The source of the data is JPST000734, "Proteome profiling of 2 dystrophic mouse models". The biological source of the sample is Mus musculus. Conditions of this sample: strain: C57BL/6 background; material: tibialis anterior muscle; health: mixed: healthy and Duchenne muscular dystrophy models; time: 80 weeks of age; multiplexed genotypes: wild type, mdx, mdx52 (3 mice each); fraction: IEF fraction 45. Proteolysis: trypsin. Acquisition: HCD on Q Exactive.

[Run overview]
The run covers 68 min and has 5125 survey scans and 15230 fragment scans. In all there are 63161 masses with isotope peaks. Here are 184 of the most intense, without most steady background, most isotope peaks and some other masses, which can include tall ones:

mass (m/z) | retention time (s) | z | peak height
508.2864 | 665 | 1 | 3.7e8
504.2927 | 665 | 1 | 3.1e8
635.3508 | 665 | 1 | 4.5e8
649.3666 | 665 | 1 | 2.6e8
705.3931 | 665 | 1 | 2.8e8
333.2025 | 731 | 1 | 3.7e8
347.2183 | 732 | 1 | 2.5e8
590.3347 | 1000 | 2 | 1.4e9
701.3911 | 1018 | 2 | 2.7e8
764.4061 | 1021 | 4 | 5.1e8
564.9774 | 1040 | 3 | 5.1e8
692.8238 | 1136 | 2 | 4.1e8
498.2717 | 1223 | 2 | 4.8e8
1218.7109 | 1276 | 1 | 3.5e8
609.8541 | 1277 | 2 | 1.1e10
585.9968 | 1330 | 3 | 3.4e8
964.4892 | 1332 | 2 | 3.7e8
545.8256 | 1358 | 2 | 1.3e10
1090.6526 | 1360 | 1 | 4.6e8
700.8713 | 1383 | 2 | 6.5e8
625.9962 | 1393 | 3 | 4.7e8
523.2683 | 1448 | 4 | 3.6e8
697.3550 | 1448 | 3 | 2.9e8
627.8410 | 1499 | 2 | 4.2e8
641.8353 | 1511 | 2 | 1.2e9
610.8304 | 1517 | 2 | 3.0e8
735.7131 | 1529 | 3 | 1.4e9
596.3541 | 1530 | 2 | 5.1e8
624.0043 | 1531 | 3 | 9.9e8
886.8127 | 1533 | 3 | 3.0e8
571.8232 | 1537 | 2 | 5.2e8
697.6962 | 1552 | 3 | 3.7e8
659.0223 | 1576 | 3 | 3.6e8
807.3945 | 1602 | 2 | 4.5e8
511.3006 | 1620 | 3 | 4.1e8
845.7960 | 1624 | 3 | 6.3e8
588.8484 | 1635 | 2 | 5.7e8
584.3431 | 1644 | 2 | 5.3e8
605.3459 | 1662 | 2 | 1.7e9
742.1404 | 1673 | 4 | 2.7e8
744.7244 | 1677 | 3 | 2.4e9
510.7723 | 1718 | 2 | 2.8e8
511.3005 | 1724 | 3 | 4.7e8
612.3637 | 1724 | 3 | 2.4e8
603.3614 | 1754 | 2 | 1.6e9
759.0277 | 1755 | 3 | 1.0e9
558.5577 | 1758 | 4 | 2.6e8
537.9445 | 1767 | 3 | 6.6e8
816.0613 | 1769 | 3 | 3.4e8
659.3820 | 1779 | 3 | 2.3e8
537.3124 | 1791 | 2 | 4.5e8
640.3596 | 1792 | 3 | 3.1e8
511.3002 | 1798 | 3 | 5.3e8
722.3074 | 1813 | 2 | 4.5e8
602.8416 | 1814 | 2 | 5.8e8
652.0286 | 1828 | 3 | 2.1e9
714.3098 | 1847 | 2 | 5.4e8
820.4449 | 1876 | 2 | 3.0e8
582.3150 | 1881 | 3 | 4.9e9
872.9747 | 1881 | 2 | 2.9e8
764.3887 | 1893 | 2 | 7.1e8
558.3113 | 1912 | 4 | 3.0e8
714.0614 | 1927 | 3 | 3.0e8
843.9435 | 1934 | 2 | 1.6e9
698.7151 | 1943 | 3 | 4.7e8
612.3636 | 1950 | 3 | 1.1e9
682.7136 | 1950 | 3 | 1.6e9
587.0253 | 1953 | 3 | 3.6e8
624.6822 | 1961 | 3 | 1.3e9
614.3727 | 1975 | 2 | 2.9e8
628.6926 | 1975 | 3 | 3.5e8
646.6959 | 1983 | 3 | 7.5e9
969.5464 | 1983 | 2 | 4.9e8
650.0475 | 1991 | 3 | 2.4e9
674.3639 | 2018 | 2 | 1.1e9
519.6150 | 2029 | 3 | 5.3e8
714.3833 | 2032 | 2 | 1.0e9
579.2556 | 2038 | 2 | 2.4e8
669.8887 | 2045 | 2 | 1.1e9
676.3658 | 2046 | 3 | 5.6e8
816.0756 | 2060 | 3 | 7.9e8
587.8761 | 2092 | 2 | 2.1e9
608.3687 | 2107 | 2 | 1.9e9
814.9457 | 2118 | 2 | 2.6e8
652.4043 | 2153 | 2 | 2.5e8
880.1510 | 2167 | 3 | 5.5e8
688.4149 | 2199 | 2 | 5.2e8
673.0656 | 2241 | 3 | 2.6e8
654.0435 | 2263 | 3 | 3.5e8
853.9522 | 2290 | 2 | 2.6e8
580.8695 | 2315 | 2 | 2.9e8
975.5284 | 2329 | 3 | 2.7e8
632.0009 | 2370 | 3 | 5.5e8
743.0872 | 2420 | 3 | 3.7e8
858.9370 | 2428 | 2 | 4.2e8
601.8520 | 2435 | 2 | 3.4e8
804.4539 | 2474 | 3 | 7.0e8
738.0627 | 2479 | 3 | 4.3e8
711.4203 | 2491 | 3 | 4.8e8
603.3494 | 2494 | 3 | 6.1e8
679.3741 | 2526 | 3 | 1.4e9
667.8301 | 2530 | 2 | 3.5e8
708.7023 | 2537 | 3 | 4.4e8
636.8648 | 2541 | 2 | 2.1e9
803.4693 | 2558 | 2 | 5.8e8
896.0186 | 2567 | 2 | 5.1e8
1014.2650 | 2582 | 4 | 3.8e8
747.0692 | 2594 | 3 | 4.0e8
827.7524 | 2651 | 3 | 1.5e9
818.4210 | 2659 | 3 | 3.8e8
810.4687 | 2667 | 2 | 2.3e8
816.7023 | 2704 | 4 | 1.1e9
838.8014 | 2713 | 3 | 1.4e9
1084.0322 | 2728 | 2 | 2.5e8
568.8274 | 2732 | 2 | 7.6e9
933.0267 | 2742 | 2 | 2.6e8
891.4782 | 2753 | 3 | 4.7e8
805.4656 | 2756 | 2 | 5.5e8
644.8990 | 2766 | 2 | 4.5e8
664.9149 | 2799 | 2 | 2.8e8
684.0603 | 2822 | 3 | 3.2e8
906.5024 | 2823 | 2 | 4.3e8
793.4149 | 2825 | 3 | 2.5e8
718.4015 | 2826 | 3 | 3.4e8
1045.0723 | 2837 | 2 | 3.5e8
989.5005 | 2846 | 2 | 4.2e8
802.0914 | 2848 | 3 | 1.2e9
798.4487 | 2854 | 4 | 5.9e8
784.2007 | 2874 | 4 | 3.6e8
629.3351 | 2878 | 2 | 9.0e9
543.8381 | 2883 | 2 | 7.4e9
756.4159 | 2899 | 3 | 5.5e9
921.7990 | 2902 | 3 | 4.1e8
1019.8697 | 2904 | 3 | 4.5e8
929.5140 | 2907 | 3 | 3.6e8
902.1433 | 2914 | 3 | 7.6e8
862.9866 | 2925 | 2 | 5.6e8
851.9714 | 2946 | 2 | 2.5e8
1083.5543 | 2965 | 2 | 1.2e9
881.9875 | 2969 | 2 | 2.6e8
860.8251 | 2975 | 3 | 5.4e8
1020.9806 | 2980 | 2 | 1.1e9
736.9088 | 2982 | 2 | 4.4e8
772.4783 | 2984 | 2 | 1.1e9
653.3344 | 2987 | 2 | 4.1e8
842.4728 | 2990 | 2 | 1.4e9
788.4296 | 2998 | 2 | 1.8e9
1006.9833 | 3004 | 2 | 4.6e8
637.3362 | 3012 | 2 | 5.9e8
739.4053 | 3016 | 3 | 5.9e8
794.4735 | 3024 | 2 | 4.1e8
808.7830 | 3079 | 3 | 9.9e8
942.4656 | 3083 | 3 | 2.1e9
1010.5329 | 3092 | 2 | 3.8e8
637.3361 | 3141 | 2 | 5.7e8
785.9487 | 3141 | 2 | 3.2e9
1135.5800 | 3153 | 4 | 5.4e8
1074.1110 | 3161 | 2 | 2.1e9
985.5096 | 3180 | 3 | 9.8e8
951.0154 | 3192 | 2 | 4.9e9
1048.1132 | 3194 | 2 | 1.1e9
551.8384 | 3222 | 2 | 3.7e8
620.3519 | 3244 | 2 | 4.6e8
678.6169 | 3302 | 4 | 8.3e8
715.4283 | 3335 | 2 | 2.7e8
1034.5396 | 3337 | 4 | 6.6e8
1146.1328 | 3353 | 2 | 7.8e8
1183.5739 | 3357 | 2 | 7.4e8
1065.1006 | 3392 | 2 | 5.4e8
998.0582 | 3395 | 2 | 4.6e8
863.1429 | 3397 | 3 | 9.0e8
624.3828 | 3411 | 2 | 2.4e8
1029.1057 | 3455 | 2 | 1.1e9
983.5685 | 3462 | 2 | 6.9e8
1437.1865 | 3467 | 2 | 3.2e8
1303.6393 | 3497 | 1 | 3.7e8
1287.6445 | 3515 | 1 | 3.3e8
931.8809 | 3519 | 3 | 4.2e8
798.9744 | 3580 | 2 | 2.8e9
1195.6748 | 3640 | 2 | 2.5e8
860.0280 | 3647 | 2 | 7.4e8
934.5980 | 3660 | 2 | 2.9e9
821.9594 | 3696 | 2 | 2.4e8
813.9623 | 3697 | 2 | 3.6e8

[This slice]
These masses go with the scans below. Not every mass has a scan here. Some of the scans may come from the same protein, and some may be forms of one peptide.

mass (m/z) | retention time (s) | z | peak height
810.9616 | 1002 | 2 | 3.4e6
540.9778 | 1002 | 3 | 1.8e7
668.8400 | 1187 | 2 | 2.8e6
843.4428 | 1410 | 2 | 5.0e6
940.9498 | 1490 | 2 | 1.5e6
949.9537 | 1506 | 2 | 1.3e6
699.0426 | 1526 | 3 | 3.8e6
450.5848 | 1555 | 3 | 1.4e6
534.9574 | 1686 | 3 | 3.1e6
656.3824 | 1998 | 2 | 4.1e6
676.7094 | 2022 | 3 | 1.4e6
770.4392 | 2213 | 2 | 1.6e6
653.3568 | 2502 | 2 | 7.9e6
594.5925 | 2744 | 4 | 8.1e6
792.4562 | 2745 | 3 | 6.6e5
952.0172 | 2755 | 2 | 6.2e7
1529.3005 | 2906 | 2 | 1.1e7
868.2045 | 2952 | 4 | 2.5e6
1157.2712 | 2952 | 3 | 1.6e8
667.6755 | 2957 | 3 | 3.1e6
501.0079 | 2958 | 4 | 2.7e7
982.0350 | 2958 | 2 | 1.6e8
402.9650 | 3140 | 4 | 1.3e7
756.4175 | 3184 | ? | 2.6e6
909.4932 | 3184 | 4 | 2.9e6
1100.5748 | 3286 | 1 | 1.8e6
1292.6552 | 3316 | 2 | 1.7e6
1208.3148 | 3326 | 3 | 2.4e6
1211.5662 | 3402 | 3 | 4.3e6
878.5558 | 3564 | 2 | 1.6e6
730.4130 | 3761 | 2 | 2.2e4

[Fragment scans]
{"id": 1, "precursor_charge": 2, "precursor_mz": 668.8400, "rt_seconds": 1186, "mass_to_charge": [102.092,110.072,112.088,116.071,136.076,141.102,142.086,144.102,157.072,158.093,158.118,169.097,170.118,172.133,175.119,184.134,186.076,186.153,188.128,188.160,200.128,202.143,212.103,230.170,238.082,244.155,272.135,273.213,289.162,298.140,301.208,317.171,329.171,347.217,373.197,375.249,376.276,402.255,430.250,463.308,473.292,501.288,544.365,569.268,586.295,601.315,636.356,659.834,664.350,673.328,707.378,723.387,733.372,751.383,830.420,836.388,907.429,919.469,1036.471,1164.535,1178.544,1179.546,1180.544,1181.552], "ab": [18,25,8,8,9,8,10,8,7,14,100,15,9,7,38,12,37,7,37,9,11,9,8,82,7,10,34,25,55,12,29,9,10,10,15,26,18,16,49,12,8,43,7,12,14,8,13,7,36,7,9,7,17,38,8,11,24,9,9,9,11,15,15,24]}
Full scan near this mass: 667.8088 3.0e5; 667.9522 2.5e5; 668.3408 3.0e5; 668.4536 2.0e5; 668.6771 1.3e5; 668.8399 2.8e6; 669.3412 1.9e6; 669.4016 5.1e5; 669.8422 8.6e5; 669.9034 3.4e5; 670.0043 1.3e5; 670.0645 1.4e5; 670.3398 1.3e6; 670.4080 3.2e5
Peptide: [+229.1629]-AEAYSPAENR - very high, 99%
Interpreted peaks:
m/z 112.088: R-NH3 immonium
m/z 136.076: Y immonium
m/z 141.102: int. PA-CO
m/z 158.093: y1-NH3
m/z 169.097: int. PA
m/z 175.119: y1
m/z 230.170: intact tag
m/z 272.135: y2-NH3
m/z 273.213: a1
m/z 289.162: y2
m/z 298.140: int. PAE
m/z 301.208: b1
m/z 402.255: a2
m/z 430.250: b2
m/z 473.292: a3
m/z 501.288: b3
m/z 569.268: y5-NH3
m/z 586.295: y5
m/z 636.356: a4
m/z 659.834: prec-H2O^2
m/z 664.350: b4
m/z 673.328: y6
m/z 723.387: a5
m/z 733.372: b5-H2O
m/z 751.383: b5
m/z 830.420: b6-H2O
m/z 836.388: y7
m/z 907.429: y8
m/z 919.469: b7
m/z 1036.471: y9

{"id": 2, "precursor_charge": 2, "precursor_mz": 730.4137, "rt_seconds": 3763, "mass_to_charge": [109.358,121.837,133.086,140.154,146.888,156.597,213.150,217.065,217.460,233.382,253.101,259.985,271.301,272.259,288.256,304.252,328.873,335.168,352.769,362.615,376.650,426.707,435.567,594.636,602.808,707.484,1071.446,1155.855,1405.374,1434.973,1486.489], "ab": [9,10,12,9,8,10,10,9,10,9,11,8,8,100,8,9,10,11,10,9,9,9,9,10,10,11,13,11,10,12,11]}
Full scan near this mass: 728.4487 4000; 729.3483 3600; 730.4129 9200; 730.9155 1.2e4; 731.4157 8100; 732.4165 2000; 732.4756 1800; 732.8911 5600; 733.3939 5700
Peptide: not identified

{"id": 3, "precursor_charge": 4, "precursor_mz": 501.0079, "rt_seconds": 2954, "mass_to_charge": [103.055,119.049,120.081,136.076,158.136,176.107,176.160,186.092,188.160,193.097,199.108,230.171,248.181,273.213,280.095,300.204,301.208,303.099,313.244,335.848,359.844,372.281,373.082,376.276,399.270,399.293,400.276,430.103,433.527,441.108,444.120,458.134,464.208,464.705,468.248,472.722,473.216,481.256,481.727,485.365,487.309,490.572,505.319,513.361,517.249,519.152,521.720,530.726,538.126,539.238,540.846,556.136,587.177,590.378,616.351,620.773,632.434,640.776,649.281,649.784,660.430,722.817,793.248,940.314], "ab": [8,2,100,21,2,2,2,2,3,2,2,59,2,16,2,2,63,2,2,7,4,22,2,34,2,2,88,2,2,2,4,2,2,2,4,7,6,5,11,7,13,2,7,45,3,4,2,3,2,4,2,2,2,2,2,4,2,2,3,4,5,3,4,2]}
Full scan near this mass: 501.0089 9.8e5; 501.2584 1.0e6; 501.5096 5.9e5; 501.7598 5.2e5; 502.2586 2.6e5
Peptide: [+229.1629]-AVLFTYDQYQEK[+229.1629] + a calcium ion in place of two protons (+37.947 Da) (site open) - high, 90%
Interpreted peaks:
m/z 120.081: F immonium
m/z 136.076: Y immonium
m/z 230.171: intact tag
m/z 273.213: a1
m/z 301.208: b1
m/z 372.281: a2
m/z 376.276: y1
m/z 400.276: b2
m/z 485.365: a3
m/z 487.309: y2-H2O
m/z 505.319: y2
m/z 513.361: b3
m/z 530.726: y6-NH3^2
m/z 539.238: y6^2
m/z 616.351: y3-NH3
m/z 620.773: y7^2
m/z 632.434: a4
m/z 660.430: b4

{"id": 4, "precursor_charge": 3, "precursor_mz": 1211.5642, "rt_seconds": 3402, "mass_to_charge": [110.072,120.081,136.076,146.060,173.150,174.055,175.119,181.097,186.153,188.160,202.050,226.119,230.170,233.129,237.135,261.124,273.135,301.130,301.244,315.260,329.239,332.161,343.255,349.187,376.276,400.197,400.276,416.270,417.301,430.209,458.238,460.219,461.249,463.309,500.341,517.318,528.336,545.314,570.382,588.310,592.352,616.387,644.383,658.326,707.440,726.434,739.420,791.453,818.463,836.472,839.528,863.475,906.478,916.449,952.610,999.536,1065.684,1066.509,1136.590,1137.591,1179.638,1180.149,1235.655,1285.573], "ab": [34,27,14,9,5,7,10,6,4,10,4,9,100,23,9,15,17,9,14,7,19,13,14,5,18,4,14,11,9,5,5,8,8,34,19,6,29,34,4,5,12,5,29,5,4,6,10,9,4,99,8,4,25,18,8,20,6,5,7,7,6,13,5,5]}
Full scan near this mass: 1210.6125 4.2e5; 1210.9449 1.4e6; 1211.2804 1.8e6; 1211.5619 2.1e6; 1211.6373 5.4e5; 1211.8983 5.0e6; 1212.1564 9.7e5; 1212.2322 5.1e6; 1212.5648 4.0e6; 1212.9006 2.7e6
Peptide: [+229.1629]-VSEVFDC[+57.0215]W[+31.9898]FESGSM[+15.9949]PYAQVHYPFESK[+229.1629] - moderate, 65%; else [+229.1629]-VSEVFDC[+57.0215]W[+31.9898]FESGSMP[+15.9949]YAQVHYPFESK[+229.1629] - very low, 10%
Interpreted peaks (top candidate):
m/z 110.072: H immonium
m/z 120.081: F immonium
m/z 136.076: Y immonium
m/z 230.170: intact tag
m/z 233.129: int. PY-CO
m/z 237.135: int. VH
m/z 261.124: int. PY
m/z 273.135: int. HY-CO
m/z 301.130: int. HY
m/z 301.244: a1
m/z 329.239: b1
m/z 332.161: int. PYA
m/z 376.276: y1
m/z 400.197: int. VHY
m/z 416.270: b2
m/z 460.219: int. PYAQ
m/z 463.309: y2
m/z 517.318: a3
m/z 545.314: b3
m/z 592.352: y3
m/z 616.387: a4
m/z 644.383: b4
m/z 739.420: y4
m/z 791.453: b5
m/z 818.463: y5-H2O
m/z 836.472: y5
m/z 906.478: b6
m/z 999.536: y6
m/z 1066.509: b7
m/z 1136.590: y7
m/z 1137.591: y7 iso1
m/z 1235.655: y8

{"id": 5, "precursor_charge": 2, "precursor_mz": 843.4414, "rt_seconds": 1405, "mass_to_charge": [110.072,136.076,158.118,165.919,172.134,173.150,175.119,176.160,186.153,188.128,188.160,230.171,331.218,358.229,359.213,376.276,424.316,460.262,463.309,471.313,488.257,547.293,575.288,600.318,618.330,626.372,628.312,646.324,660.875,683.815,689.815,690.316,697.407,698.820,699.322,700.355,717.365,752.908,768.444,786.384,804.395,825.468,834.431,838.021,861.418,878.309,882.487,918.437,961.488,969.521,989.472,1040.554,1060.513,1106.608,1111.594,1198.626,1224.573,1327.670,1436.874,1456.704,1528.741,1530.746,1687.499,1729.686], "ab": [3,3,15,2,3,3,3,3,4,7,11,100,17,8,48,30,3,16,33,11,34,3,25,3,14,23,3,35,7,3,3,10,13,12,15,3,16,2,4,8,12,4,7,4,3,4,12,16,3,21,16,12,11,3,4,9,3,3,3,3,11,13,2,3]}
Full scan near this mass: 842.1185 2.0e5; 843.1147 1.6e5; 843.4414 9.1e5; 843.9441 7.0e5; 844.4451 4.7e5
Peptide: [+229.1629]-EESAASGGAAYSK[+229.1629] - very high, 99%
Interpreted peaks:
m/z 136.076: Y immonium
m/z 230.171: intact tag
m/z 331.218: a1
m/z 359.213: b1
m/z 376.276: y1
m/z 460.262: a2
m/z 463.309: y2
m/z 488.257: b2
m/z 547.293: a3
m/z 575.288: b3
m/z 618.330: a4
m/z 626.372: y3
m/z 628.312: b4-H2O
m/z 646.324: b4
m/z 697.407: y4
m/z 717.365: b5
m/z 768.444: y5
m/z 786.384: b6-H2O
m/z 804.395: b6
m/z 825.468: y6
m/z 834.431: prec-H2O^2
m/z 861.418: b7
m/z 882.487: y7
m/z 918.437: b8
m/z 969.521: y8
m/z 989.472: b9
m/z 1040.554: y9
m/z 1060.513: b10
m/z 1111.594: y10
m/z 1198.626: y11
m/z 1327.670: y12

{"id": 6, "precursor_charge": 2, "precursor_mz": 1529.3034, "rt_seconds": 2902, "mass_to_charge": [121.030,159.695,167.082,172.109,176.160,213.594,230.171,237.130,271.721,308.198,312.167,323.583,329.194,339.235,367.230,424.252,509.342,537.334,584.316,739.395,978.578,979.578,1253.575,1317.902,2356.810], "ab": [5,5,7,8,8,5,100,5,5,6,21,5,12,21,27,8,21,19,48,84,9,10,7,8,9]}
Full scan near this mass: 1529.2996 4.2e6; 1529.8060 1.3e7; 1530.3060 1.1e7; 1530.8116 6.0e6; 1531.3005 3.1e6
Peptide: [+229.1629]-HGLSDPSEITPPIQAQDM[+15.9949]IVVPSAPGR - low, 60%
Interpreted peaks:
m/z 230.171: intact tag
m/z 308.198: int. PPI
m/z 312.167: y3-NH3
m/z 329.194: y3
m/z 339.235: a1
m/z 367.230: b1
m/z 424.252: b2
m/z 509.342: a3
m/z 537.334: b3
m/z 584.316: y6
m/z 739.395: b5
m/z 978.578: y10-CH4SO
m/z 979.578: y10-CH4SO iso1

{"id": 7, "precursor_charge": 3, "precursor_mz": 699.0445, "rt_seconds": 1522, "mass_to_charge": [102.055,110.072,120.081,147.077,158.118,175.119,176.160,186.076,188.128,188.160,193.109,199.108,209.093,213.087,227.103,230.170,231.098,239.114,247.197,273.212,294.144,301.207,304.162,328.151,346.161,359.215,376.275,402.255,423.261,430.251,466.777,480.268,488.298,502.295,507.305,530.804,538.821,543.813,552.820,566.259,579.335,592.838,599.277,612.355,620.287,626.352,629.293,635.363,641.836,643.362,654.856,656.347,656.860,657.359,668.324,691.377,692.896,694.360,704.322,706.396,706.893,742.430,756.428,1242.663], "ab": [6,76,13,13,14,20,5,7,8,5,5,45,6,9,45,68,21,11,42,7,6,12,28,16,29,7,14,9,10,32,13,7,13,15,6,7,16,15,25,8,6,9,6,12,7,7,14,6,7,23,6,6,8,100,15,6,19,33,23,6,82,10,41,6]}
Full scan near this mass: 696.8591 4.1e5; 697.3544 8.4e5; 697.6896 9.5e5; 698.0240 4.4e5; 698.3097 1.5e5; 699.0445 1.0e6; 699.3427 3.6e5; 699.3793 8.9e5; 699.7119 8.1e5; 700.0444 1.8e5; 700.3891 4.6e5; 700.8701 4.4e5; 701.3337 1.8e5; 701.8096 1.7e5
Peptide: [+229.1629]-AEPEK[+229.1629]NGEVVHTPET - very high, 99%
Interpreted peaks:
m/z 102.055: y1-H2O
m/z 110.072: H immonium
m/z 230.170: intact tag
m/z 231.098: y2-H2O
m/z 273.212: a1
m/z 301.207: b1
m/z 328.151: y3-H2O
m/z 346.161: y3
m/z 402.255: a2
m/z 430.251: b2
m/z 507.305: b5^2
m/z 566.259: y5-H2O
m/z 592.838: b7^2
m/z 656.347: b4
m/z 657.359: b8^2
m/z 706.893: b9^2
m/z 756.428: b10^2

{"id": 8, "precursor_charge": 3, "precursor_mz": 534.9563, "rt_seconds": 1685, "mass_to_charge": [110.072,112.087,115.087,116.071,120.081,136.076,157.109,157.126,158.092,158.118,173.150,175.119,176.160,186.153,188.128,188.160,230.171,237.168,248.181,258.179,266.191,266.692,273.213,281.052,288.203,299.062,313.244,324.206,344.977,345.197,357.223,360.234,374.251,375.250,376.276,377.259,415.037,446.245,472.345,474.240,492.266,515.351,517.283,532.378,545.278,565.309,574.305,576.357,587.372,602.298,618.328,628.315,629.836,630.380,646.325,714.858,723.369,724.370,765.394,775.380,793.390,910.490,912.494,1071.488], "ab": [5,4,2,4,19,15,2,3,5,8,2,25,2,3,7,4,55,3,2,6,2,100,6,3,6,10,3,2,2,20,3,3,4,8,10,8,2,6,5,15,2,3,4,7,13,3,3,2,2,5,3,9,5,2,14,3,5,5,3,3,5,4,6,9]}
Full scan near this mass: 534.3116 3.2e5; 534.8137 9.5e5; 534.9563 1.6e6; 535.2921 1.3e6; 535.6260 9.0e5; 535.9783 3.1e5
Peptide: [+229.1629]-DEATFYDK[+229.1629]R - very high, 99%
Interpreted peaks:
m/z 112.087: R-NH3 immonium
m/z 120.081: F immonium
m/z 136.076: Y immonium
m/z 157.109: y1-H2O
m/z 158.092: y1-NH3
m/z 175.119: y1
m/z 230.171: intact tag
m/z 258.179: y2-NH3^2
m/z 266.692: y2^2
m/z 324.206: y3^2
m/z 345.197: b1
m/z 446.245: a2
m/z 474.240: b2
m/z 515.351: y2-NH3
m/z 517.283: a3
m/z 532.378: y2
m/z 545.278: b3
m/z 565.309: y7^2
m/z 618.328: a4
m/z 628.315: b4-H2O
m/z 629.836: y8^2
m/z 630.380: y3-NH3
m/z 646.325: b4
m/z 765.394: a5
m/z 775.380: b5-H2O
m/z 793.390: b5
m/z 1071.488: b7

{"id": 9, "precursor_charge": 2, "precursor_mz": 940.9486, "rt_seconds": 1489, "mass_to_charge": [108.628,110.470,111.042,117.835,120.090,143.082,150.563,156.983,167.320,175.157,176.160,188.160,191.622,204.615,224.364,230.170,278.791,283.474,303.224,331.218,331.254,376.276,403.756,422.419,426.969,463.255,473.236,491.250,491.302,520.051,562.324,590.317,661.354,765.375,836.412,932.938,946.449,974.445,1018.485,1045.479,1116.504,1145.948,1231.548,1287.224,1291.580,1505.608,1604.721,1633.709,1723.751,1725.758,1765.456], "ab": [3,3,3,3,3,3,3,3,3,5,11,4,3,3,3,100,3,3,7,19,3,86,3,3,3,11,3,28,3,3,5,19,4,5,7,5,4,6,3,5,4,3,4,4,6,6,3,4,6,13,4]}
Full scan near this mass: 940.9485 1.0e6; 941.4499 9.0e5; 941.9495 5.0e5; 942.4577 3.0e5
Peptide: [+229.1629]-TC[+57.0215]VAD[-18.0106]ESAANC[+57.0215]DK[+229.1629] - moderate, 70%; else [+229.1629]-TC[+57.0215]VADE[-18.0106]SAANC[+57.0215]DK[+229.1629] - very low, 10%; else [+229.1629]-TC[+57.0215]VADES[-18.0106]AANC[+57.0215]DK[+229.1629] - very low, 10%
Interpreted peaks (top candidate):
m/z 143.082: int. AA
m/z 230.170: intact tag
m/z 303.224: a1
m/z 331.218: b1
m/z 376.276: y1
m/z 463.255: a2
m/z 473.236: b2-H2O
m/z 491.250: b2
m/z 491.302: y2
m/z 562.324: a3
m/z 590.317: b3
m/z 661.354: b4
m/z 765.375: y4
m/z 836.412: y5
m/z 946.449: a7
m/z 974.445: b7
m/z 1045.479: b8
m/z 1291.580: y10
m/z 1505.608: b12

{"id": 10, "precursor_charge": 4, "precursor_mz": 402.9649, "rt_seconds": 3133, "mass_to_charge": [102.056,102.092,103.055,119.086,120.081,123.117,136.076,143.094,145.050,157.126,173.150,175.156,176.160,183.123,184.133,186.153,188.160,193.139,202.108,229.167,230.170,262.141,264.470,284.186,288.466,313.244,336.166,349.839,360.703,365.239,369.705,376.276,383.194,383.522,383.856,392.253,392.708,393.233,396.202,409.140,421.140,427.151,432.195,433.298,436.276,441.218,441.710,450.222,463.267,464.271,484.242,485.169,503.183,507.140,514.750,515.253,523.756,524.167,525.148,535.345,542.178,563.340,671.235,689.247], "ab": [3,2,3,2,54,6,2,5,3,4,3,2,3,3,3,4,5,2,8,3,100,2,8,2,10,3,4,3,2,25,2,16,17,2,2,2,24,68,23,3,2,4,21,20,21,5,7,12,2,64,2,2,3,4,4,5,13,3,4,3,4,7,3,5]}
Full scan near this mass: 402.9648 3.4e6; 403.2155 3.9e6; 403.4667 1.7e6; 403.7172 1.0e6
Peptide: [+229.1629]-YAVFDLAEGK[+229.1629] + a calcium ion in place of two protons (+37.947 Da) (site open) - high, 90%
Interpreted peaks:
m/z 120.081: F immonium
m/z 136.076: Y immonium
m/z 230.170: intact tag
m/z 336.166: y4^2
m/z 365.239: a1
m/z 376.276: y1
m/z 392.708: y5^2
m/z 393.233: b1
m/z 409.140: int. LAE[+37.9469]G
m/z 433.298: y2
m/z 436.276: a2
m/z 441.218: y6-H2O^2
m/z 441.710: y6-NH3^2
m/z 450.222: y6^2
m/z 464.271: b2
m/z 514.750: y7-H2O^2
m/z 515.253: y7-H2O^2 iso1
m/z 523.756: y7^2
m/z 535.345: a3
m/z 563.340: b3

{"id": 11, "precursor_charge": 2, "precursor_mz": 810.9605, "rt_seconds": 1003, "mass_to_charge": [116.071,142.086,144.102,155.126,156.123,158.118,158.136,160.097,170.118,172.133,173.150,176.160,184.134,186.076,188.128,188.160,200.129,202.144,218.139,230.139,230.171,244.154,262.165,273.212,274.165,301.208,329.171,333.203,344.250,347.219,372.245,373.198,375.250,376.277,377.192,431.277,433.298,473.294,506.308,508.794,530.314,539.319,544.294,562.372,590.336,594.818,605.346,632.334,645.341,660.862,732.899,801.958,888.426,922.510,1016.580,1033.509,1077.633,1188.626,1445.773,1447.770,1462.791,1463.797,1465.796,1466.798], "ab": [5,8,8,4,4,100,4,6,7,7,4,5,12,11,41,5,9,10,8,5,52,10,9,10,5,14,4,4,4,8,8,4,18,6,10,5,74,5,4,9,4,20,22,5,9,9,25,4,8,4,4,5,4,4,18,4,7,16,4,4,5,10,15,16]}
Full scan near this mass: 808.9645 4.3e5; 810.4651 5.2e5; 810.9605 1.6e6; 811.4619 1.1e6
Peptide: [+229.1629]-AAGDK[+229.1629]DGDGK[+229.1629] - very high, 98%
Interpreted peaks:
m/z 230.171: intact tag
m/z 273.212: a1
m/z 301.208: b1
m/z 344.250: a2
m/z 372.245: b2
m/z 376.277: y1
m/z 433.298: y2
m/z 508.794: b6^2
m/z 530.314: y3-H2O
m/z 539.319: y6^2
m/z 544.294: b4
m/z 594.818: b8^2
m/z 605.346: y4
m/z 645.341: int. GDK[+229.1629]D
m/z 660.862: y9^2
m/z 801.958: prec-H2O^2
m/z 1016.580: b6
m/z 1077.633: y6
m/z 1188.626: b8

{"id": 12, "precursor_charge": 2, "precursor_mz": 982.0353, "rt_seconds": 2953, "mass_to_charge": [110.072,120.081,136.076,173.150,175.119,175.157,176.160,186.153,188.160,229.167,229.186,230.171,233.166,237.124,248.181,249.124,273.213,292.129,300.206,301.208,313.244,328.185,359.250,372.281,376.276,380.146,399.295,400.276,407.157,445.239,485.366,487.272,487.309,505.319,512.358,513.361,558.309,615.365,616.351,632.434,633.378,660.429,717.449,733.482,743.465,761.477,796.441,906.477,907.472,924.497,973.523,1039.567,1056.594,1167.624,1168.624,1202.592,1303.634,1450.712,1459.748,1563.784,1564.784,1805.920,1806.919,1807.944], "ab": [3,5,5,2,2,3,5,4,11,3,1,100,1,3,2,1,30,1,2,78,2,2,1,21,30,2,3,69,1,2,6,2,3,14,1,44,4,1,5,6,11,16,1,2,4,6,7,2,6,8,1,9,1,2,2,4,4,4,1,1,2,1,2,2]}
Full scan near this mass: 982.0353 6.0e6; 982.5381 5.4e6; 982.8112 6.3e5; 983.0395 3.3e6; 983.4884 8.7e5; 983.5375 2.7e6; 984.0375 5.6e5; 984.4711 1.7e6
Relative to scan 3, this peptide measures about 37.95 Da lighter. Recurring here: that scan's b1, b2, b3, b4, y1 and y2.
Peptide: [+229.1629]-AVLFTYDQYQEK[+229.1629] - very high, 99%
Interpreted peaks:
m/z 120.081: F immonium
m/z 136.076: Y immonium
m/z 230.171: intact tag
m/z 249.124: int. FT
m/z 273.213: a1
m/z 292.129: int. QY
m/z 301.208: b1
m/z 359.250: y1-NH3
m/z 372.281: a2
m/z 376.276: y1
m/z 380.146: int. TYD
m/z 400.276: b2
m/z 407.157: int. YDQ
m/z 485.366: a3
m/z 487.309: y2-H2O
m/z 505.319: y2
m/z 513.361: b3
m/z 615.365: y3-H2O
m/z 616.351: y3-NH3
m/z 632.434: a4
m/z 633.378: y3
m/z 660.429: b4
m/z 733.482: a5
m/z 743.465: b5-H2O
m/z 761.477: b5
m/z 796.441: y4
m/z 907.472: y5-NH3
m/z 924.497: y5
m/z 973.523: prec-NH3^2
m/z 1039.567: b7
m/z 1167.624: b8
m/z 1168.624: b8 iso1
m/z 1202.592: y7
m/z 1303.634: y8
m/z 1450.712: y9
m/z 1563.784: y10
m/z 1564.784: y10 iso1

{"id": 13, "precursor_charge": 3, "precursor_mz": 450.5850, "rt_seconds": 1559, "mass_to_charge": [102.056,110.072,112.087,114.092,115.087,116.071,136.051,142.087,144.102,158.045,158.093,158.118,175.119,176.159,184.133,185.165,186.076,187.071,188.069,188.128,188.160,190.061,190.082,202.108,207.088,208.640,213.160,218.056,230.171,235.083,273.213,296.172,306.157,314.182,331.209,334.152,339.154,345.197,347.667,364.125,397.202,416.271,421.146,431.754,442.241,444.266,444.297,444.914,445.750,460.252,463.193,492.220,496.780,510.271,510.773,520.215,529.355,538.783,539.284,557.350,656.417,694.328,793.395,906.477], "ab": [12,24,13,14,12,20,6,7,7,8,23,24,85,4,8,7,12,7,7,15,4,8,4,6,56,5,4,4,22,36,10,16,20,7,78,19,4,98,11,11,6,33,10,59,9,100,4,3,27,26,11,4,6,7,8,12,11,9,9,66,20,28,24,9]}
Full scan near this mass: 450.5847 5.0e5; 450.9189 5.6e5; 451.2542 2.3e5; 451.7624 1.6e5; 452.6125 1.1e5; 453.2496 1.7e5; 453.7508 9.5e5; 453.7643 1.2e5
Peptide: [+229.1629]-DVLVD[-18.0106]HEGVR - high, 90%
Interpreted peaks:
m/z 102.056: E immonium
m/z 110.072: H immonium
m/z 112.087: R-NH3 immonium
m/z 158.093: y1-NH3
m/z 175.119: y1
m/z 185.165: int. VL-CO
m/z 187.071: int. EG
m/z 207.088: int. D[-18.0106]H-CO
m/z 213.160: int. VL
m/z 230.171: intact tag
m/z 235.083: int. D[-18.0106]H
m/z 314.182: y3-NH3
m/z 331.209: y3
m/z 334.152: int. VD[-18.0106]H
m/z 339.154: y6-NH3^2
m/z 345.197: b1
m/z 347.667: y6^2
m/z 364.125: int. D[-18.0106]HE
m/z 397.202: y7^2
m/z 416.271: a2
m/z 421.146: int. D[-18.0106]HEG
m/z 442.241: y4-H2O
m/z 444.266: b2
m/z 444.914: prec-NH3^3
m/z 445.750: b6^2
m/z 460.252: y4
m/z 463.193: int. VD[-18.0106]HE
m/z 510.271: b7^2
m/z 510.773: b7^2 iso1
m/z 529.355: a3
m/z 538.783: b8^2
m/z 539.284: b8^2 iso1
m/z 557.350: b3
m/z 656.417: b4
m/z 694.328: y6
m/z 793.395: y7
m/z 906.477: y8

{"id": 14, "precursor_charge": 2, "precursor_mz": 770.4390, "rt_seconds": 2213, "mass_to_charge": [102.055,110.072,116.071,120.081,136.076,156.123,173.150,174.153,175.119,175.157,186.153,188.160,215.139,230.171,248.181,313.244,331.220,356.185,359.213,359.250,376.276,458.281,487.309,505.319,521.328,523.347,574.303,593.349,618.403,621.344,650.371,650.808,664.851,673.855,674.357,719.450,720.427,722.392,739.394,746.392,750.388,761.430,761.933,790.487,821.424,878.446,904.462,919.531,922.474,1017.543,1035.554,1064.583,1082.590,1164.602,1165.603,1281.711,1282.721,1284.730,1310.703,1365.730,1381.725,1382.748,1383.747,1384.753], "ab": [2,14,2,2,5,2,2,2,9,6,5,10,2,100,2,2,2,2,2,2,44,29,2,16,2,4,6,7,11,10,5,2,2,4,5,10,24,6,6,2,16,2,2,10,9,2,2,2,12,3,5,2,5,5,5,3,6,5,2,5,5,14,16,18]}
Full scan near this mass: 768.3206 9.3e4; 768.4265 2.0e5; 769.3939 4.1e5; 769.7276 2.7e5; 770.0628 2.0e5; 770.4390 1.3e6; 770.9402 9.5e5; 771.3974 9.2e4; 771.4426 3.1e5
Peptide: [+229.1629]-K[+100.0160]YEATLEK[+229.1629] - high, 90%
Interpreted peaks:
m/z 102.055: E immonium
m/z 136.076: Y immonium
m/z 215.139: int. TL
m/z 230.171: intact tag
m/z 359.250: y1-NH3
m/z 376.276: y1
m/z 458.281: b1
m/z 487.309: y2-H2O
m/z 505.319: y2
m/z 593.349: a2
m/z 618.403: y3
m/z 621.344: b2
m/z 719.450: y4
m/z 722.392: a3
m/z 750.388: b3
m/z 761.430: prec-H2O^2
m/z 761.933: prec-H2O^2 iso1
m/z 790.487: y5
m/z 821.424: b4
m/z 904.462: b5-H2O
m/z 919.531: y6
m/z 922.474: b5
m/z 1017.543: b6-H2O
m/z 1035.554: b6
m/z 1064.583: y7-H2O
m/z 1082.590: y7
m/z 1164.602: b7
m/z 1165.603: b7 iso1

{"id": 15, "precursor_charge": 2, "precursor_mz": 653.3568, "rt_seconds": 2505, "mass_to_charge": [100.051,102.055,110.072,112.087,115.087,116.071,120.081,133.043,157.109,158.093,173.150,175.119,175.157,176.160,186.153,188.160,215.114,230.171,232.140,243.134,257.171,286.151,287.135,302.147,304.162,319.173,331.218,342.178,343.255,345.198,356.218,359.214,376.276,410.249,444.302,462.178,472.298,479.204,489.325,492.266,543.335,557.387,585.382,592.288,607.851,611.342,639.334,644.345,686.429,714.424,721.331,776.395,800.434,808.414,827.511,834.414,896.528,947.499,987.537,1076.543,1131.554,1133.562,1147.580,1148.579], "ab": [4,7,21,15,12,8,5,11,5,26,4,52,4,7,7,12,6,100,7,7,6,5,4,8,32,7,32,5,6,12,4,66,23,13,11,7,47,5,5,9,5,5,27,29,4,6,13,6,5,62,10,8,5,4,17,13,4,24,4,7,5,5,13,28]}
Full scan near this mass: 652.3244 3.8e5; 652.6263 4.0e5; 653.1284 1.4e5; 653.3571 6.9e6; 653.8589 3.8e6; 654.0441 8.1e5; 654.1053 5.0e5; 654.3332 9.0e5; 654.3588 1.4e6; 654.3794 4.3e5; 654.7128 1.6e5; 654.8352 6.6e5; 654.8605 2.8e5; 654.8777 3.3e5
Peptide: [+229.1629]-ELIELC[+57.0215]SGR - very high, 99%
Interpreted peaks:
m/z 102.055: E immonium
m/z 112.087: R-NH3 immonium
m/z 133.043: C(cam) immonium
m/z 157.109: y1-H2O
m/z 158.093: y1-NH3
m/z 175.119: y1
m/z 215.114: y2-NH3
m/z 230.171: intact tag
m/z 232.140: y2
m/z 243.134: int. IE
m/z 302.147: y3-NH3
m/z 319.173: y3
m/z 331.218: a1
m/z 356.218: int. LIE
m/z 359.214: b1
m/z 444.302: a2
m/z 462.178: y4-NH3
m/z 472.298: b2
m/z 479.204: y4
m/z 557.387: a3
m/z 585.382: b3
m/z 592.288: y5
m/z 644.345: prec-H2O^2
m/z 686.429: a4
m/z 714.424: b4
m/z 721.331: y6
m/z 827.511: b5
m/z 834.414: y7
m/z 947.499: y8
m/z 987.537: b6

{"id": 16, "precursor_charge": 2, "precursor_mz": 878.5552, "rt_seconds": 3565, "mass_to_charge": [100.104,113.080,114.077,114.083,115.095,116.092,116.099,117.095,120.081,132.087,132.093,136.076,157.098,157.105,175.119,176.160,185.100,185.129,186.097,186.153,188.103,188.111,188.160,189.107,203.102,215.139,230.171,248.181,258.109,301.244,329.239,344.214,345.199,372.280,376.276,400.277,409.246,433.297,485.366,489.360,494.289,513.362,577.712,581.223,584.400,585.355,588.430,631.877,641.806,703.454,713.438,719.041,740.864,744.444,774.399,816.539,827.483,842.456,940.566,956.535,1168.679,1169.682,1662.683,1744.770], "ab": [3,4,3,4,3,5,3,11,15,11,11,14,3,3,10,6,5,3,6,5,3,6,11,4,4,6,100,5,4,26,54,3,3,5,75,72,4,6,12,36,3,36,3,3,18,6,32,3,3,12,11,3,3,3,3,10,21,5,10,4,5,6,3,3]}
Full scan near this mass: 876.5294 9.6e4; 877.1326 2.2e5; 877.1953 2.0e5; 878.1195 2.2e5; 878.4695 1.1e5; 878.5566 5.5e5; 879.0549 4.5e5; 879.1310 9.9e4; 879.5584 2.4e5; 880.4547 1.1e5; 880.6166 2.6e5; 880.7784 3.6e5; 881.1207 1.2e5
Peptide: [+229.1629]-VAIAENLLDVIK[+229.1629] - very high, 99%
Interpreted peaks:
m/z 185.129: int. AI
m/z 230.171: intact tag
m/z 301.244: a1
m/z 329.239: b1
m/z 372.280: a2
m/z 376.276: y1
m/z 400.277: b2
m/z 485.366: a3
m/z 489.360: y2
m/z 513.362: b3
m/z 584.400: b4
m/z 588.430: y3
m/z 703.454: y4
m/z 713.438: b5
m/z 816.539: y5
m/z 827.483: b6
m/z 940.566: b7
m/z 1168.679: b9
m/z 1169.682: b9 iso1

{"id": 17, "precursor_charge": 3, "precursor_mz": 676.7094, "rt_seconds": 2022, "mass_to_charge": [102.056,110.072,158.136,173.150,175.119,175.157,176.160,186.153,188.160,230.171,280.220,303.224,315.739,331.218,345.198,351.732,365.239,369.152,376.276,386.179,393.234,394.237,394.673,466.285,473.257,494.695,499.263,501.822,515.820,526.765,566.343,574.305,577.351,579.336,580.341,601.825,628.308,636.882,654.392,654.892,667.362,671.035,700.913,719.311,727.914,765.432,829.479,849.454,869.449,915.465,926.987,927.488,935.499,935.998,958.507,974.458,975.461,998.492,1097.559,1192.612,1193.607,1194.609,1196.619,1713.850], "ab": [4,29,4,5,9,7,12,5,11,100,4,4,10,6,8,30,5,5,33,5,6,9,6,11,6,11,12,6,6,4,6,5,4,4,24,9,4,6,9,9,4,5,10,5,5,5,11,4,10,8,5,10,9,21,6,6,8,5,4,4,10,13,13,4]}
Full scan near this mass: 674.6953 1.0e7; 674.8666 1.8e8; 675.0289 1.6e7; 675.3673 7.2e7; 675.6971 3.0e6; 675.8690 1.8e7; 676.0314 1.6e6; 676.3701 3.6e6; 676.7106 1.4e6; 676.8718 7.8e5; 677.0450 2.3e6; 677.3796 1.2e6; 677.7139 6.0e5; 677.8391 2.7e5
Peptide: [+229.1629]-TNEK[+229.1629]VELQELND[-18.0106]R - high, 90%
Interpreted peaks:
m/z 102.056: E immonium
m/z 175.119: y1
m/z 230.171: intact tag
m/z 303.224: a1
m/z 331.218: b1
m/z 369.152: y3-NH3
m/z 386.179: y3
m/z 466.285: b4^2
m/z 499.263: y4
m/z 515.820: b5^2
m/z 574.305: b3
m/z 580.341: b6^2
m/z 628.308: y5
m/z 636.882: b7^2
m/z 671.035: prec-NH3^3
m/z 700.913: b8^2
m/z 727.914: y10^2
m/z 765.432: b9^2
m/z 849.454: y12^2
m/z 869.449: y7
m/z 998.492: y8
m/z 1097.559: y9

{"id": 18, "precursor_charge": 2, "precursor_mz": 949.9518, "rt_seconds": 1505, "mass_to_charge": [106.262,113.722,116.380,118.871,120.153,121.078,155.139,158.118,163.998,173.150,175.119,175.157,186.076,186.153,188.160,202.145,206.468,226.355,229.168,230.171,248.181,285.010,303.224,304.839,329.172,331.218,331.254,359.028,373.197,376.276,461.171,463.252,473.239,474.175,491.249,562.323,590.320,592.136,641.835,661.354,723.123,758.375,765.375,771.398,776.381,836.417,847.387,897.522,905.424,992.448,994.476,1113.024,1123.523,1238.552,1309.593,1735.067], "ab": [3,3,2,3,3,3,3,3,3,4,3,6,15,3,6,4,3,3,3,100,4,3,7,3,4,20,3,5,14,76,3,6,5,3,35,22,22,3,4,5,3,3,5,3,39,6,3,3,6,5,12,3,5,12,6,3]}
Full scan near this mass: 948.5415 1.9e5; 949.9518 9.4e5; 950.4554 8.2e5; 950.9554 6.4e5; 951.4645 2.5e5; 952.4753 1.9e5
Peptide: [+229.1629]-TC[+57.0215]VADESAANC[+57.0215]DK[+229.1629] - very high, 99%
Interpreted peaks:
m/z 230.171: intact tag
m/z 303.224: a1
m/z 331.218: b1
m/z 376.276: y1
m/z 463.252: a2
m/z 473.239: b2-H2O
m/z 491.249: b2
m/z 562.323: a3
m/z 590.320: b3
m/z 661.354: b4
m/z 758.375: b5-H2O
m/z 765.375: y4
m/z 776.381: b5
m/z 836.417: y5
m/z 905.424: b6
m/z 992.448: b7
m/z 994.476: y7
m/z 1123.523: y8
m/z 1238.552: y9
m/z 1309.593: y10

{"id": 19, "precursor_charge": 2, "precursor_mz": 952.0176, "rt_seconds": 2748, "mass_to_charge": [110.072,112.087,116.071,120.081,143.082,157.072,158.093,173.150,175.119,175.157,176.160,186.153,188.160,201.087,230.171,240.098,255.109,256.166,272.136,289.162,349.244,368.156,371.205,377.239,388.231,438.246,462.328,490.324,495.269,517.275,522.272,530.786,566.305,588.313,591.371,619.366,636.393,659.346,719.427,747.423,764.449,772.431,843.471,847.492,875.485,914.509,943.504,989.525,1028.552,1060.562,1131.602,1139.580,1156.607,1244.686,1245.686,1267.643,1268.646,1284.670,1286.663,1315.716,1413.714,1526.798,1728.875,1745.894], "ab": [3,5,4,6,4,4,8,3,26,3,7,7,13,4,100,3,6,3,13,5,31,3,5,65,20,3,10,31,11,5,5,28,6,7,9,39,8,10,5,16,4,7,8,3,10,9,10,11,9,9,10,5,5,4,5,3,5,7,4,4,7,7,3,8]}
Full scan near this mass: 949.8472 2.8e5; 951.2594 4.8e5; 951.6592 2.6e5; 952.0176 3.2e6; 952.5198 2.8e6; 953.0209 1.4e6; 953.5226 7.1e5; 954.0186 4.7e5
Peptide: [+229.1629]-FLEQQNAALAAEVNR - very high, 99%
Interpreted peaks:
m/z 112.087: R-NH3 immonium
m/z 120.081: F immonium
m/z 143.082: int. AA
m/z 158.093: y1-NH3
m/z 175.119: y1
m/z 201.087: int. AE
m/z 230.171: intact tag
m/z 256.166: int. AAL
m/z 272.136: y2-NH3
m/z 289.162: y2
m/z 349.244: a1
m/z 371.205: y3-NH3
m/z 377.239: b1
m/z 388.231: y3
m/z 462.328: a2
m/z 490.324: b2
m/z 517.275: y4
m/z 588.313: y5
m/z 591.371: a3
m/z 619.366: b3
m/z 659.346: y6
m/z 719.427: a4
m/z 747.423: b4
m/z 772.431: y7
m/z 843.471: y8
m/z 847.492: a5
m/z 875.485: b5
m/z 914.509: y9
m/z 943.504: prec-NH3^2
m/z 989.525: b6
m/z 1028.552: y10
m/z 1060.562: b7
m/z 1131.602: b8
m/z 1139.580: y11-NH3
m/z 1156.607: y11
m/z 1244.686: b9
m/z 1245.686: b9 iso1
m/z 1267.643: y12-NH3
m/z 1268.646: y12-NH3 iso1
m/z 1284.670: y12
m/z 1315.716: b10
m/z 1413.714: y13
m/z 1526.798: y14

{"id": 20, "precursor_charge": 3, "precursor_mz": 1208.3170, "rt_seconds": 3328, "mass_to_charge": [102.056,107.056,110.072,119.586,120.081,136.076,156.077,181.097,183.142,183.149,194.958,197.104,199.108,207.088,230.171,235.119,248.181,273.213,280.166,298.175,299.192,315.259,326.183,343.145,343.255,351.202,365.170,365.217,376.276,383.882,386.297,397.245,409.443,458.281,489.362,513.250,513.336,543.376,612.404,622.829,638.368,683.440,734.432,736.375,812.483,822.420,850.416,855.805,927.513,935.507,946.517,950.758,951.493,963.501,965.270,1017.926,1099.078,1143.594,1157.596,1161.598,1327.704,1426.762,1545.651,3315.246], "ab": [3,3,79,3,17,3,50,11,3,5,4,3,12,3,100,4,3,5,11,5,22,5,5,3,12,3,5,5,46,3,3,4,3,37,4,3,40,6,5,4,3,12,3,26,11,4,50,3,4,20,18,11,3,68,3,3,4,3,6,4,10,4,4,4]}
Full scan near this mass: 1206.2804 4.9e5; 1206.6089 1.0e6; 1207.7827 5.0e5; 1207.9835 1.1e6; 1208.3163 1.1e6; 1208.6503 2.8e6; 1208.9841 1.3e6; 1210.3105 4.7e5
Peptide: [+229.1629]-LDYDNIPTVVFSHPPIGTVGLTEDEAVHK[+229.1629] as its M+1 isotope - very high, 99%
Interpreted peaks:
m/z 102.056: E immonium
m/z 110.072: H immonium
m/z 120.081: F immonium
m/z 136.076: Y immonium
m/z 181.097: int. PT-H2O
m/z 199.108: int. PT
m/z 230.171: intact tag
m/z 235.119: int. HP
m/z 280.166: int. PTV-H2O
m/z 298.175: int. PTV
m/z 315.259: a1
m/z 343.255: b1
m/z 365.217: int. PPIG
m/z 376.276: y1
m/z 397.245: int. PTVV
m/z 458.281: b2
m/z 513.336: y2
m/z 612.404: y3
m/z 683.440: y4
m/z 736.375: b4
m/z 812.483: y5
m/z 822.420: a5
m/z 850.416: b5
m/z 927.513: y6
m/z 935.507: a6
m/z 946.517: y16^2
m/z 963.501: b6
m/z 1143.594: b8-H2O
m/z 1157.596: y8
m/z 1161.598: b8
m/z 1327.704: y10
m/z 1426.762: y11

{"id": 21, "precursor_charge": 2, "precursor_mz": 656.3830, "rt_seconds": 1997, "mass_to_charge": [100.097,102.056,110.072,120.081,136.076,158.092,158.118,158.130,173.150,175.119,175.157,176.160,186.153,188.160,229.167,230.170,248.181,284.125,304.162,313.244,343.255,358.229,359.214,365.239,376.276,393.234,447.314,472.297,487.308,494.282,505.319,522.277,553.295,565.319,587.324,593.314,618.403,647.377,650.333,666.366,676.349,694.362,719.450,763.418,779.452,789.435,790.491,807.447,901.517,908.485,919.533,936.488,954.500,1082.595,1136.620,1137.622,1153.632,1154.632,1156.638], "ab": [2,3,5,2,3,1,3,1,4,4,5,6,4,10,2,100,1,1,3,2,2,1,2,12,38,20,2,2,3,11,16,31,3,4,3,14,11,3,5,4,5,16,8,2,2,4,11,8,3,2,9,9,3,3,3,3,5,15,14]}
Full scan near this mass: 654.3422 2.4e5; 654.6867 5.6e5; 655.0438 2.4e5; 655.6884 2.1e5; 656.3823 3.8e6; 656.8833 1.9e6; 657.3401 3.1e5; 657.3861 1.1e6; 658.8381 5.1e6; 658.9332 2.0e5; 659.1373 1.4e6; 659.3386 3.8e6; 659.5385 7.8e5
Against scan 14, the neutral mass is about 228.11 Da lighter. Shared peaks include scan 14's y1, y2, y3, y4, y5 and y6. Moved by the same mass: scan 14's b2 to 393.234 (b1 here), b3 to 522.277 (b2 here), b4 to 593.314 (b3 here), b5 to 694.362 (b4 here), b6 to 807.447 (b5 here).
Peptide: [+229.1629]-YEATLEK[+229.1629] - very high, 99%
Interpreted peaks:
m/z 102.056: E immonium
m/z 136.076: Y immonium
m/z 230.170: intact tag
m/z 365.239: a1
m/z 376.276: y1
m/z 393.234: b1
m/z 487.308: y2-H2O
m/z 494.282: a2
m/z 505.319: y2
m/z 522.277: b2
m/z 565.319: a3
m/z 593.314: b3
m/z 618.403: y3
m/z 647.377: prec-H2O^2
m/z 666.366: a4
m/z 676.349: b4-H2O
m/z 694.362: b4
m/z 719.450: y4
m/z 779.452: a5
m/z 789.435: b5-H2O
m/z 790.491: y5
m/z 807.447: b5
m/z 901.517: y6-H2O
m/z 919.533: y6
m/z 936.488: b6

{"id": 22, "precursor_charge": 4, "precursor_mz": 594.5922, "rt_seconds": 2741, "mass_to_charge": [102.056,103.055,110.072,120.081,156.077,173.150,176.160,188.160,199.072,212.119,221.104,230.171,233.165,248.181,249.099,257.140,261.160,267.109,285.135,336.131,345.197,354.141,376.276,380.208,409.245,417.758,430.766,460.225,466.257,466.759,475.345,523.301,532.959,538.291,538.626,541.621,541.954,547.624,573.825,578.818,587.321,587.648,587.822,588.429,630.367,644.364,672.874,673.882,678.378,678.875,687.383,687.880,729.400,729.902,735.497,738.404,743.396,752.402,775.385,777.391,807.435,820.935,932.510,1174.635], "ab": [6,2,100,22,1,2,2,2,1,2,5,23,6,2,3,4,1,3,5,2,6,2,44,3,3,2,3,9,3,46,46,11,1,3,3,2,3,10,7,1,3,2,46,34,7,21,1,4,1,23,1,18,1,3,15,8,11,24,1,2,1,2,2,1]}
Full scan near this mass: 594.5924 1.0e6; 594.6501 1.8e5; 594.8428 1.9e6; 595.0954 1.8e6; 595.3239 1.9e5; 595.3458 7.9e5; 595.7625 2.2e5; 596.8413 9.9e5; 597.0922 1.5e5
Peptide: [+229.1629]-N[+0.9840]DK[+229.1629]DIELSEHFLVK[+229.1629] - very high, 99%
Interpreted peaks:
m/z 102.056: E immonium
m/z 110.072: H immonium
m/z 120.081: F immonium
m/z 230.171: intact tag
m/z 233.165: int. FL-CO
m/z 249.099: int. EH-H2O
m/z 257.140: int. HF-CO
m/z 261.160: int. FL
m/z 267.109: int. EH
m/z 285.135: int. HF
m/z 336.131: int. SEH-H2O
m/z 345.197: b1
m/z 354.141: int. SEH
m/z 376.276: y1
m/z 409.245: b3^2
m/z 460.225: b2
m/z 466.759: b4^2
m/z 475.345: y2
m/z 523.301: b5^2
m/z 547.624: b10^3
m/z 578.818: b6-H2O^2
m/z 587.822: b6^2
m/z 588.429: y3
m/z 644.364: b7^2
m/z 678.875: b8-H2O^2
m/z 687.880: b8^2
m/z 735.497: y4
m/z 743.396: b9-H2O^2
m/z 752.402: b9^2
m/z 820.935: b10^2
m/z 932.510: b4
m/z 1174.635: b6

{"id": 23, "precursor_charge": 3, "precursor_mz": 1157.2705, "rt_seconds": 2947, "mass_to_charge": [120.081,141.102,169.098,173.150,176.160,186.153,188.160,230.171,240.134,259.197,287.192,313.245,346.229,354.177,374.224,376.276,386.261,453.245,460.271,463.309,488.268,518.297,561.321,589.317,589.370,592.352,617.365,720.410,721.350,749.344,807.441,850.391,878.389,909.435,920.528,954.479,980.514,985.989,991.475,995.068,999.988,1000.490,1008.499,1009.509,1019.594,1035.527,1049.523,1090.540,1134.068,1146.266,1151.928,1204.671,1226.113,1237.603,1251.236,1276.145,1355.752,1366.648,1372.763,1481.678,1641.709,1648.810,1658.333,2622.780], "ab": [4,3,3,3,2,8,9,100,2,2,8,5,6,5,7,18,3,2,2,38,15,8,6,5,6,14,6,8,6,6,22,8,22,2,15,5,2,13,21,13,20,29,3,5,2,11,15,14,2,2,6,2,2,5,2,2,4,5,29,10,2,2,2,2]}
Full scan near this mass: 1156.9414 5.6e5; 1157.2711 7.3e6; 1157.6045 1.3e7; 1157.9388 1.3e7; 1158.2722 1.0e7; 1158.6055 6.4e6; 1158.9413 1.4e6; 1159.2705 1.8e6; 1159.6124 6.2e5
Peptide: [+229.1629]-GSNTC[+57.0215]ELVFEDC[+57.0215]K[+229.1629]VPAANVLSQESK[+229.1629] - very high, 99%
Interpreted peaks:
m/z 120.081: F immonium
m/z 141.102: int. PA-CO
m/z 169.098: int. PA
m/z 230.171: intact tag
m/z 240.134: int. PAA
m/z 259.197: a1
m/z 287.192: b1
m/z 346.229: a2
m/z 354.177: int. PAAN
m/z 374.224: b2
m/z 376.276: y1
m/z 453.245: int. PAANV
m/z 460.271: a3
m/z 463.309: y2
m/z 488.268: b3
m/z 518.297: int. C[+57.0215]K[+229.1629]
m/z 561.321: a4
m/z 589.317: b4
m/z 592.352: y3
m/z 617.365: int. C[+57.0215]K[+229.1629]V
m/z 720.410: y4
m/z 721.350: a5
m/z 749.344: b5
m/z 807.441: y5
m/z 850.391: a6
m/z 878.389: b6
m/z 920.528: y6
m/z 991.475: b7
m/z 995.068: y14^2
m/z 999.988: b13^2
m/z 1000.490: b13^2 iso1
m/z 1019.594: y7
m/z 1049.523: b14^2
m/z 1090.540: b8
m/z 1204.671: y9
m/z 1226.113: b18^2
m/z 1237.603: b9
m/z 1366.648: b10
m/z 1372.763: y11
m/z 1481.678: b11
m/z 1641.709: b12

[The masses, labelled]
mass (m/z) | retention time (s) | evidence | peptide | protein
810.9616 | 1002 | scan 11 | [+229.1629]-AAGDK[+229.1629]DGDGK[+229.1629] | Pvalb
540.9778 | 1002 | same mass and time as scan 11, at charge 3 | [+229.1629]-AAGDK[+229.1629]DGDGK[+229.1629] | Pvalb
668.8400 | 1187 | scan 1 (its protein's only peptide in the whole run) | [+229.1629]-AEAYSPAENR | Abcd2 (rests on one peptide)
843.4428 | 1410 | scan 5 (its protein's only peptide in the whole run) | [+229.1629]-EESAASGGAAYSK[+229.1629] | Thrap3 (rests on one peptide)
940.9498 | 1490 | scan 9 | [+229.1629]-TC[+57.0215]VAD[-18.0106]ESAANC[+57.0215]DK[+229.1629] (site uncertain) | Alb
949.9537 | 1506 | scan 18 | [+229.1629]-TC[+57.0215]VADESAANC[+57.0215]DK[+229.1629] | Alb
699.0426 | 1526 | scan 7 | [+229.1629]-AEPEK[+229.1629]NGEVVHTPET | Slc16a3
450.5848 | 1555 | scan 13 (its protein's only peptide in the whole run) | [+229.1629]-DVLVD[-18.0106]HEGVR | QNG1 (rests on one peptide)
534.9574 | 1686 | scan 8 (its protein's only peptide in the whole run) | [+229.1629]-DEATFYDK[+229.1629]R | Mknk1 (rests on one peptide)
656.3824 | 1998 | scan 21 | [+229.1629]-YEATLEK[+229.1629] | Alb
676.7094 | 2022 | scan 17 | [+229.1629]-TNEK[+229.1629]VELQELND[-18.0106]R | Des (or a close relative)
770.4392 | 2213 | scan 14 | [+229.1629]-K[+100.0160]YEATLEK[+229.1629] | Alb
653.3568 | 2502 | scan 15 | [+229.1629]-ELIELC[+57.0215]SGR | Myom3
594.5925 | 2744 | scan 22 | [+229.1629]-N[+0.9840]DK[+229.1629]DIELSEHFLVK[+229.1629] | Myom2
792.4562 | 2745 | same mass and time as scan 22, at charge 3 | [+229.1629]-N[+0.9840]DK[+229.1629]DIELSEHFLVK[+229.1629] | Myom2
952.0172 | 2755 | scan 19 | [+229.1629]-FLEQQNAALAAEVNR | Des
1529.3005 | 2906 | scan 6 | [+229.1629]-HGLSDPSEITPPIQAQDM[+15.9949]IVVPSAPGR (uncertain) | Myom2, if the peptide is right
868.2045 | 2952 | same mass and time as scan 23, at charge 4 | [+229.1629]-GSNTC[+57.0215]ELVFEDC[+57.0215]K[+229.1629]VPAANVLSQESK[+229.1629] | Ivd
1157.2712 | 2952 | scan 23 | [+229.1629]-GSNTC[+57.0215]ELVFEDC[+57.0215]K[+229.1629]VPAANVLSQESK[+229.1629] | Ivd
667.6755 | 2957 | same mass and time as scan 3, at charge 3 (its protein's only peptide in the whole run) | [+229.1629]-AVLFTYDQYQEK[+229.1629], carrying a calcium ion in place of two protons (+37.947 Da) at an undetermined site | Adipoq (rests on one peptide)
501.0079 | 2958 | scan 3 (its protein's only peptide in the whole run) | [+229.1629]-AVLFTYDQYQEK[+229.1629], carrying a calcium ion in place of two protons (+37.947 Da) at an undetermined site | Adipoq (rests on one peptide)
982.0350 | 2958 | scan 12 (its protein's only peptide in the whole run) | [+229.1629]-AVLFTYDQYQEK[+229.1629] | Adipoq (rests on one peptide)
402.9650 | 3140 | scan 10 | [+229.1629]-YAVFDLAEGK[+229.1629] and a calcium ion in place of two protons (+37.947 Da), position not fixed by the fragments | Myom2
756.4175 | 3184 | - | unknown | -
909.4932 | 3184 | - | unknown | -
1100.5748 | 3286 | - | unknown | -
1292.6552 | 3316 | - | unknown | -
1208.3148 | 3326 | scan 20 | [+229.1629]-LDYDNIPTVVFSHPPIGTVGLTEDEAVHK[+229.1629] as its M+1 isotope | Gsr
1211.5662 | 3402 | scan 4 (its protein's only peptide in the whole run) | [+229.1629]-VSEVFDC[+57.0215]W[+31.9898]FESGSM[+15.9949]PYAQVHYPFESK[+229.1629] (uncertain) | Iars1, if the peptide is right (rests on one peptide)
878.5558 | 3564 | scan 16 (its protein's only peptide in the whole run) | [+229.1629]-VAIAENLLDVIK[+229.1629] | Ahctf1 (rests on one peptide)
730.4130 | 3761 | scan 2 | unknown | -

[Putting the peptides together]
- Scans 9, 14, 18 and 21: 3 peptides of Albumin (Alb, P07724). These scans cover residues 76-88 and 376-383 of its 608 residues.
- Scans 10 and 22: 2 peptides of Myomesin 2 (Myom2, Q14BI5). These scans cover residues 570-579 and 1381-1394 of its 1463 residues. Scan 6 may belong here too.
- Scans 17 and 19: 2 peptides of Desmin (Des, P31001). These scans cover residues 105-117 and 127-141 of its 469 residues. 1 of the peptides could also come from a close relative.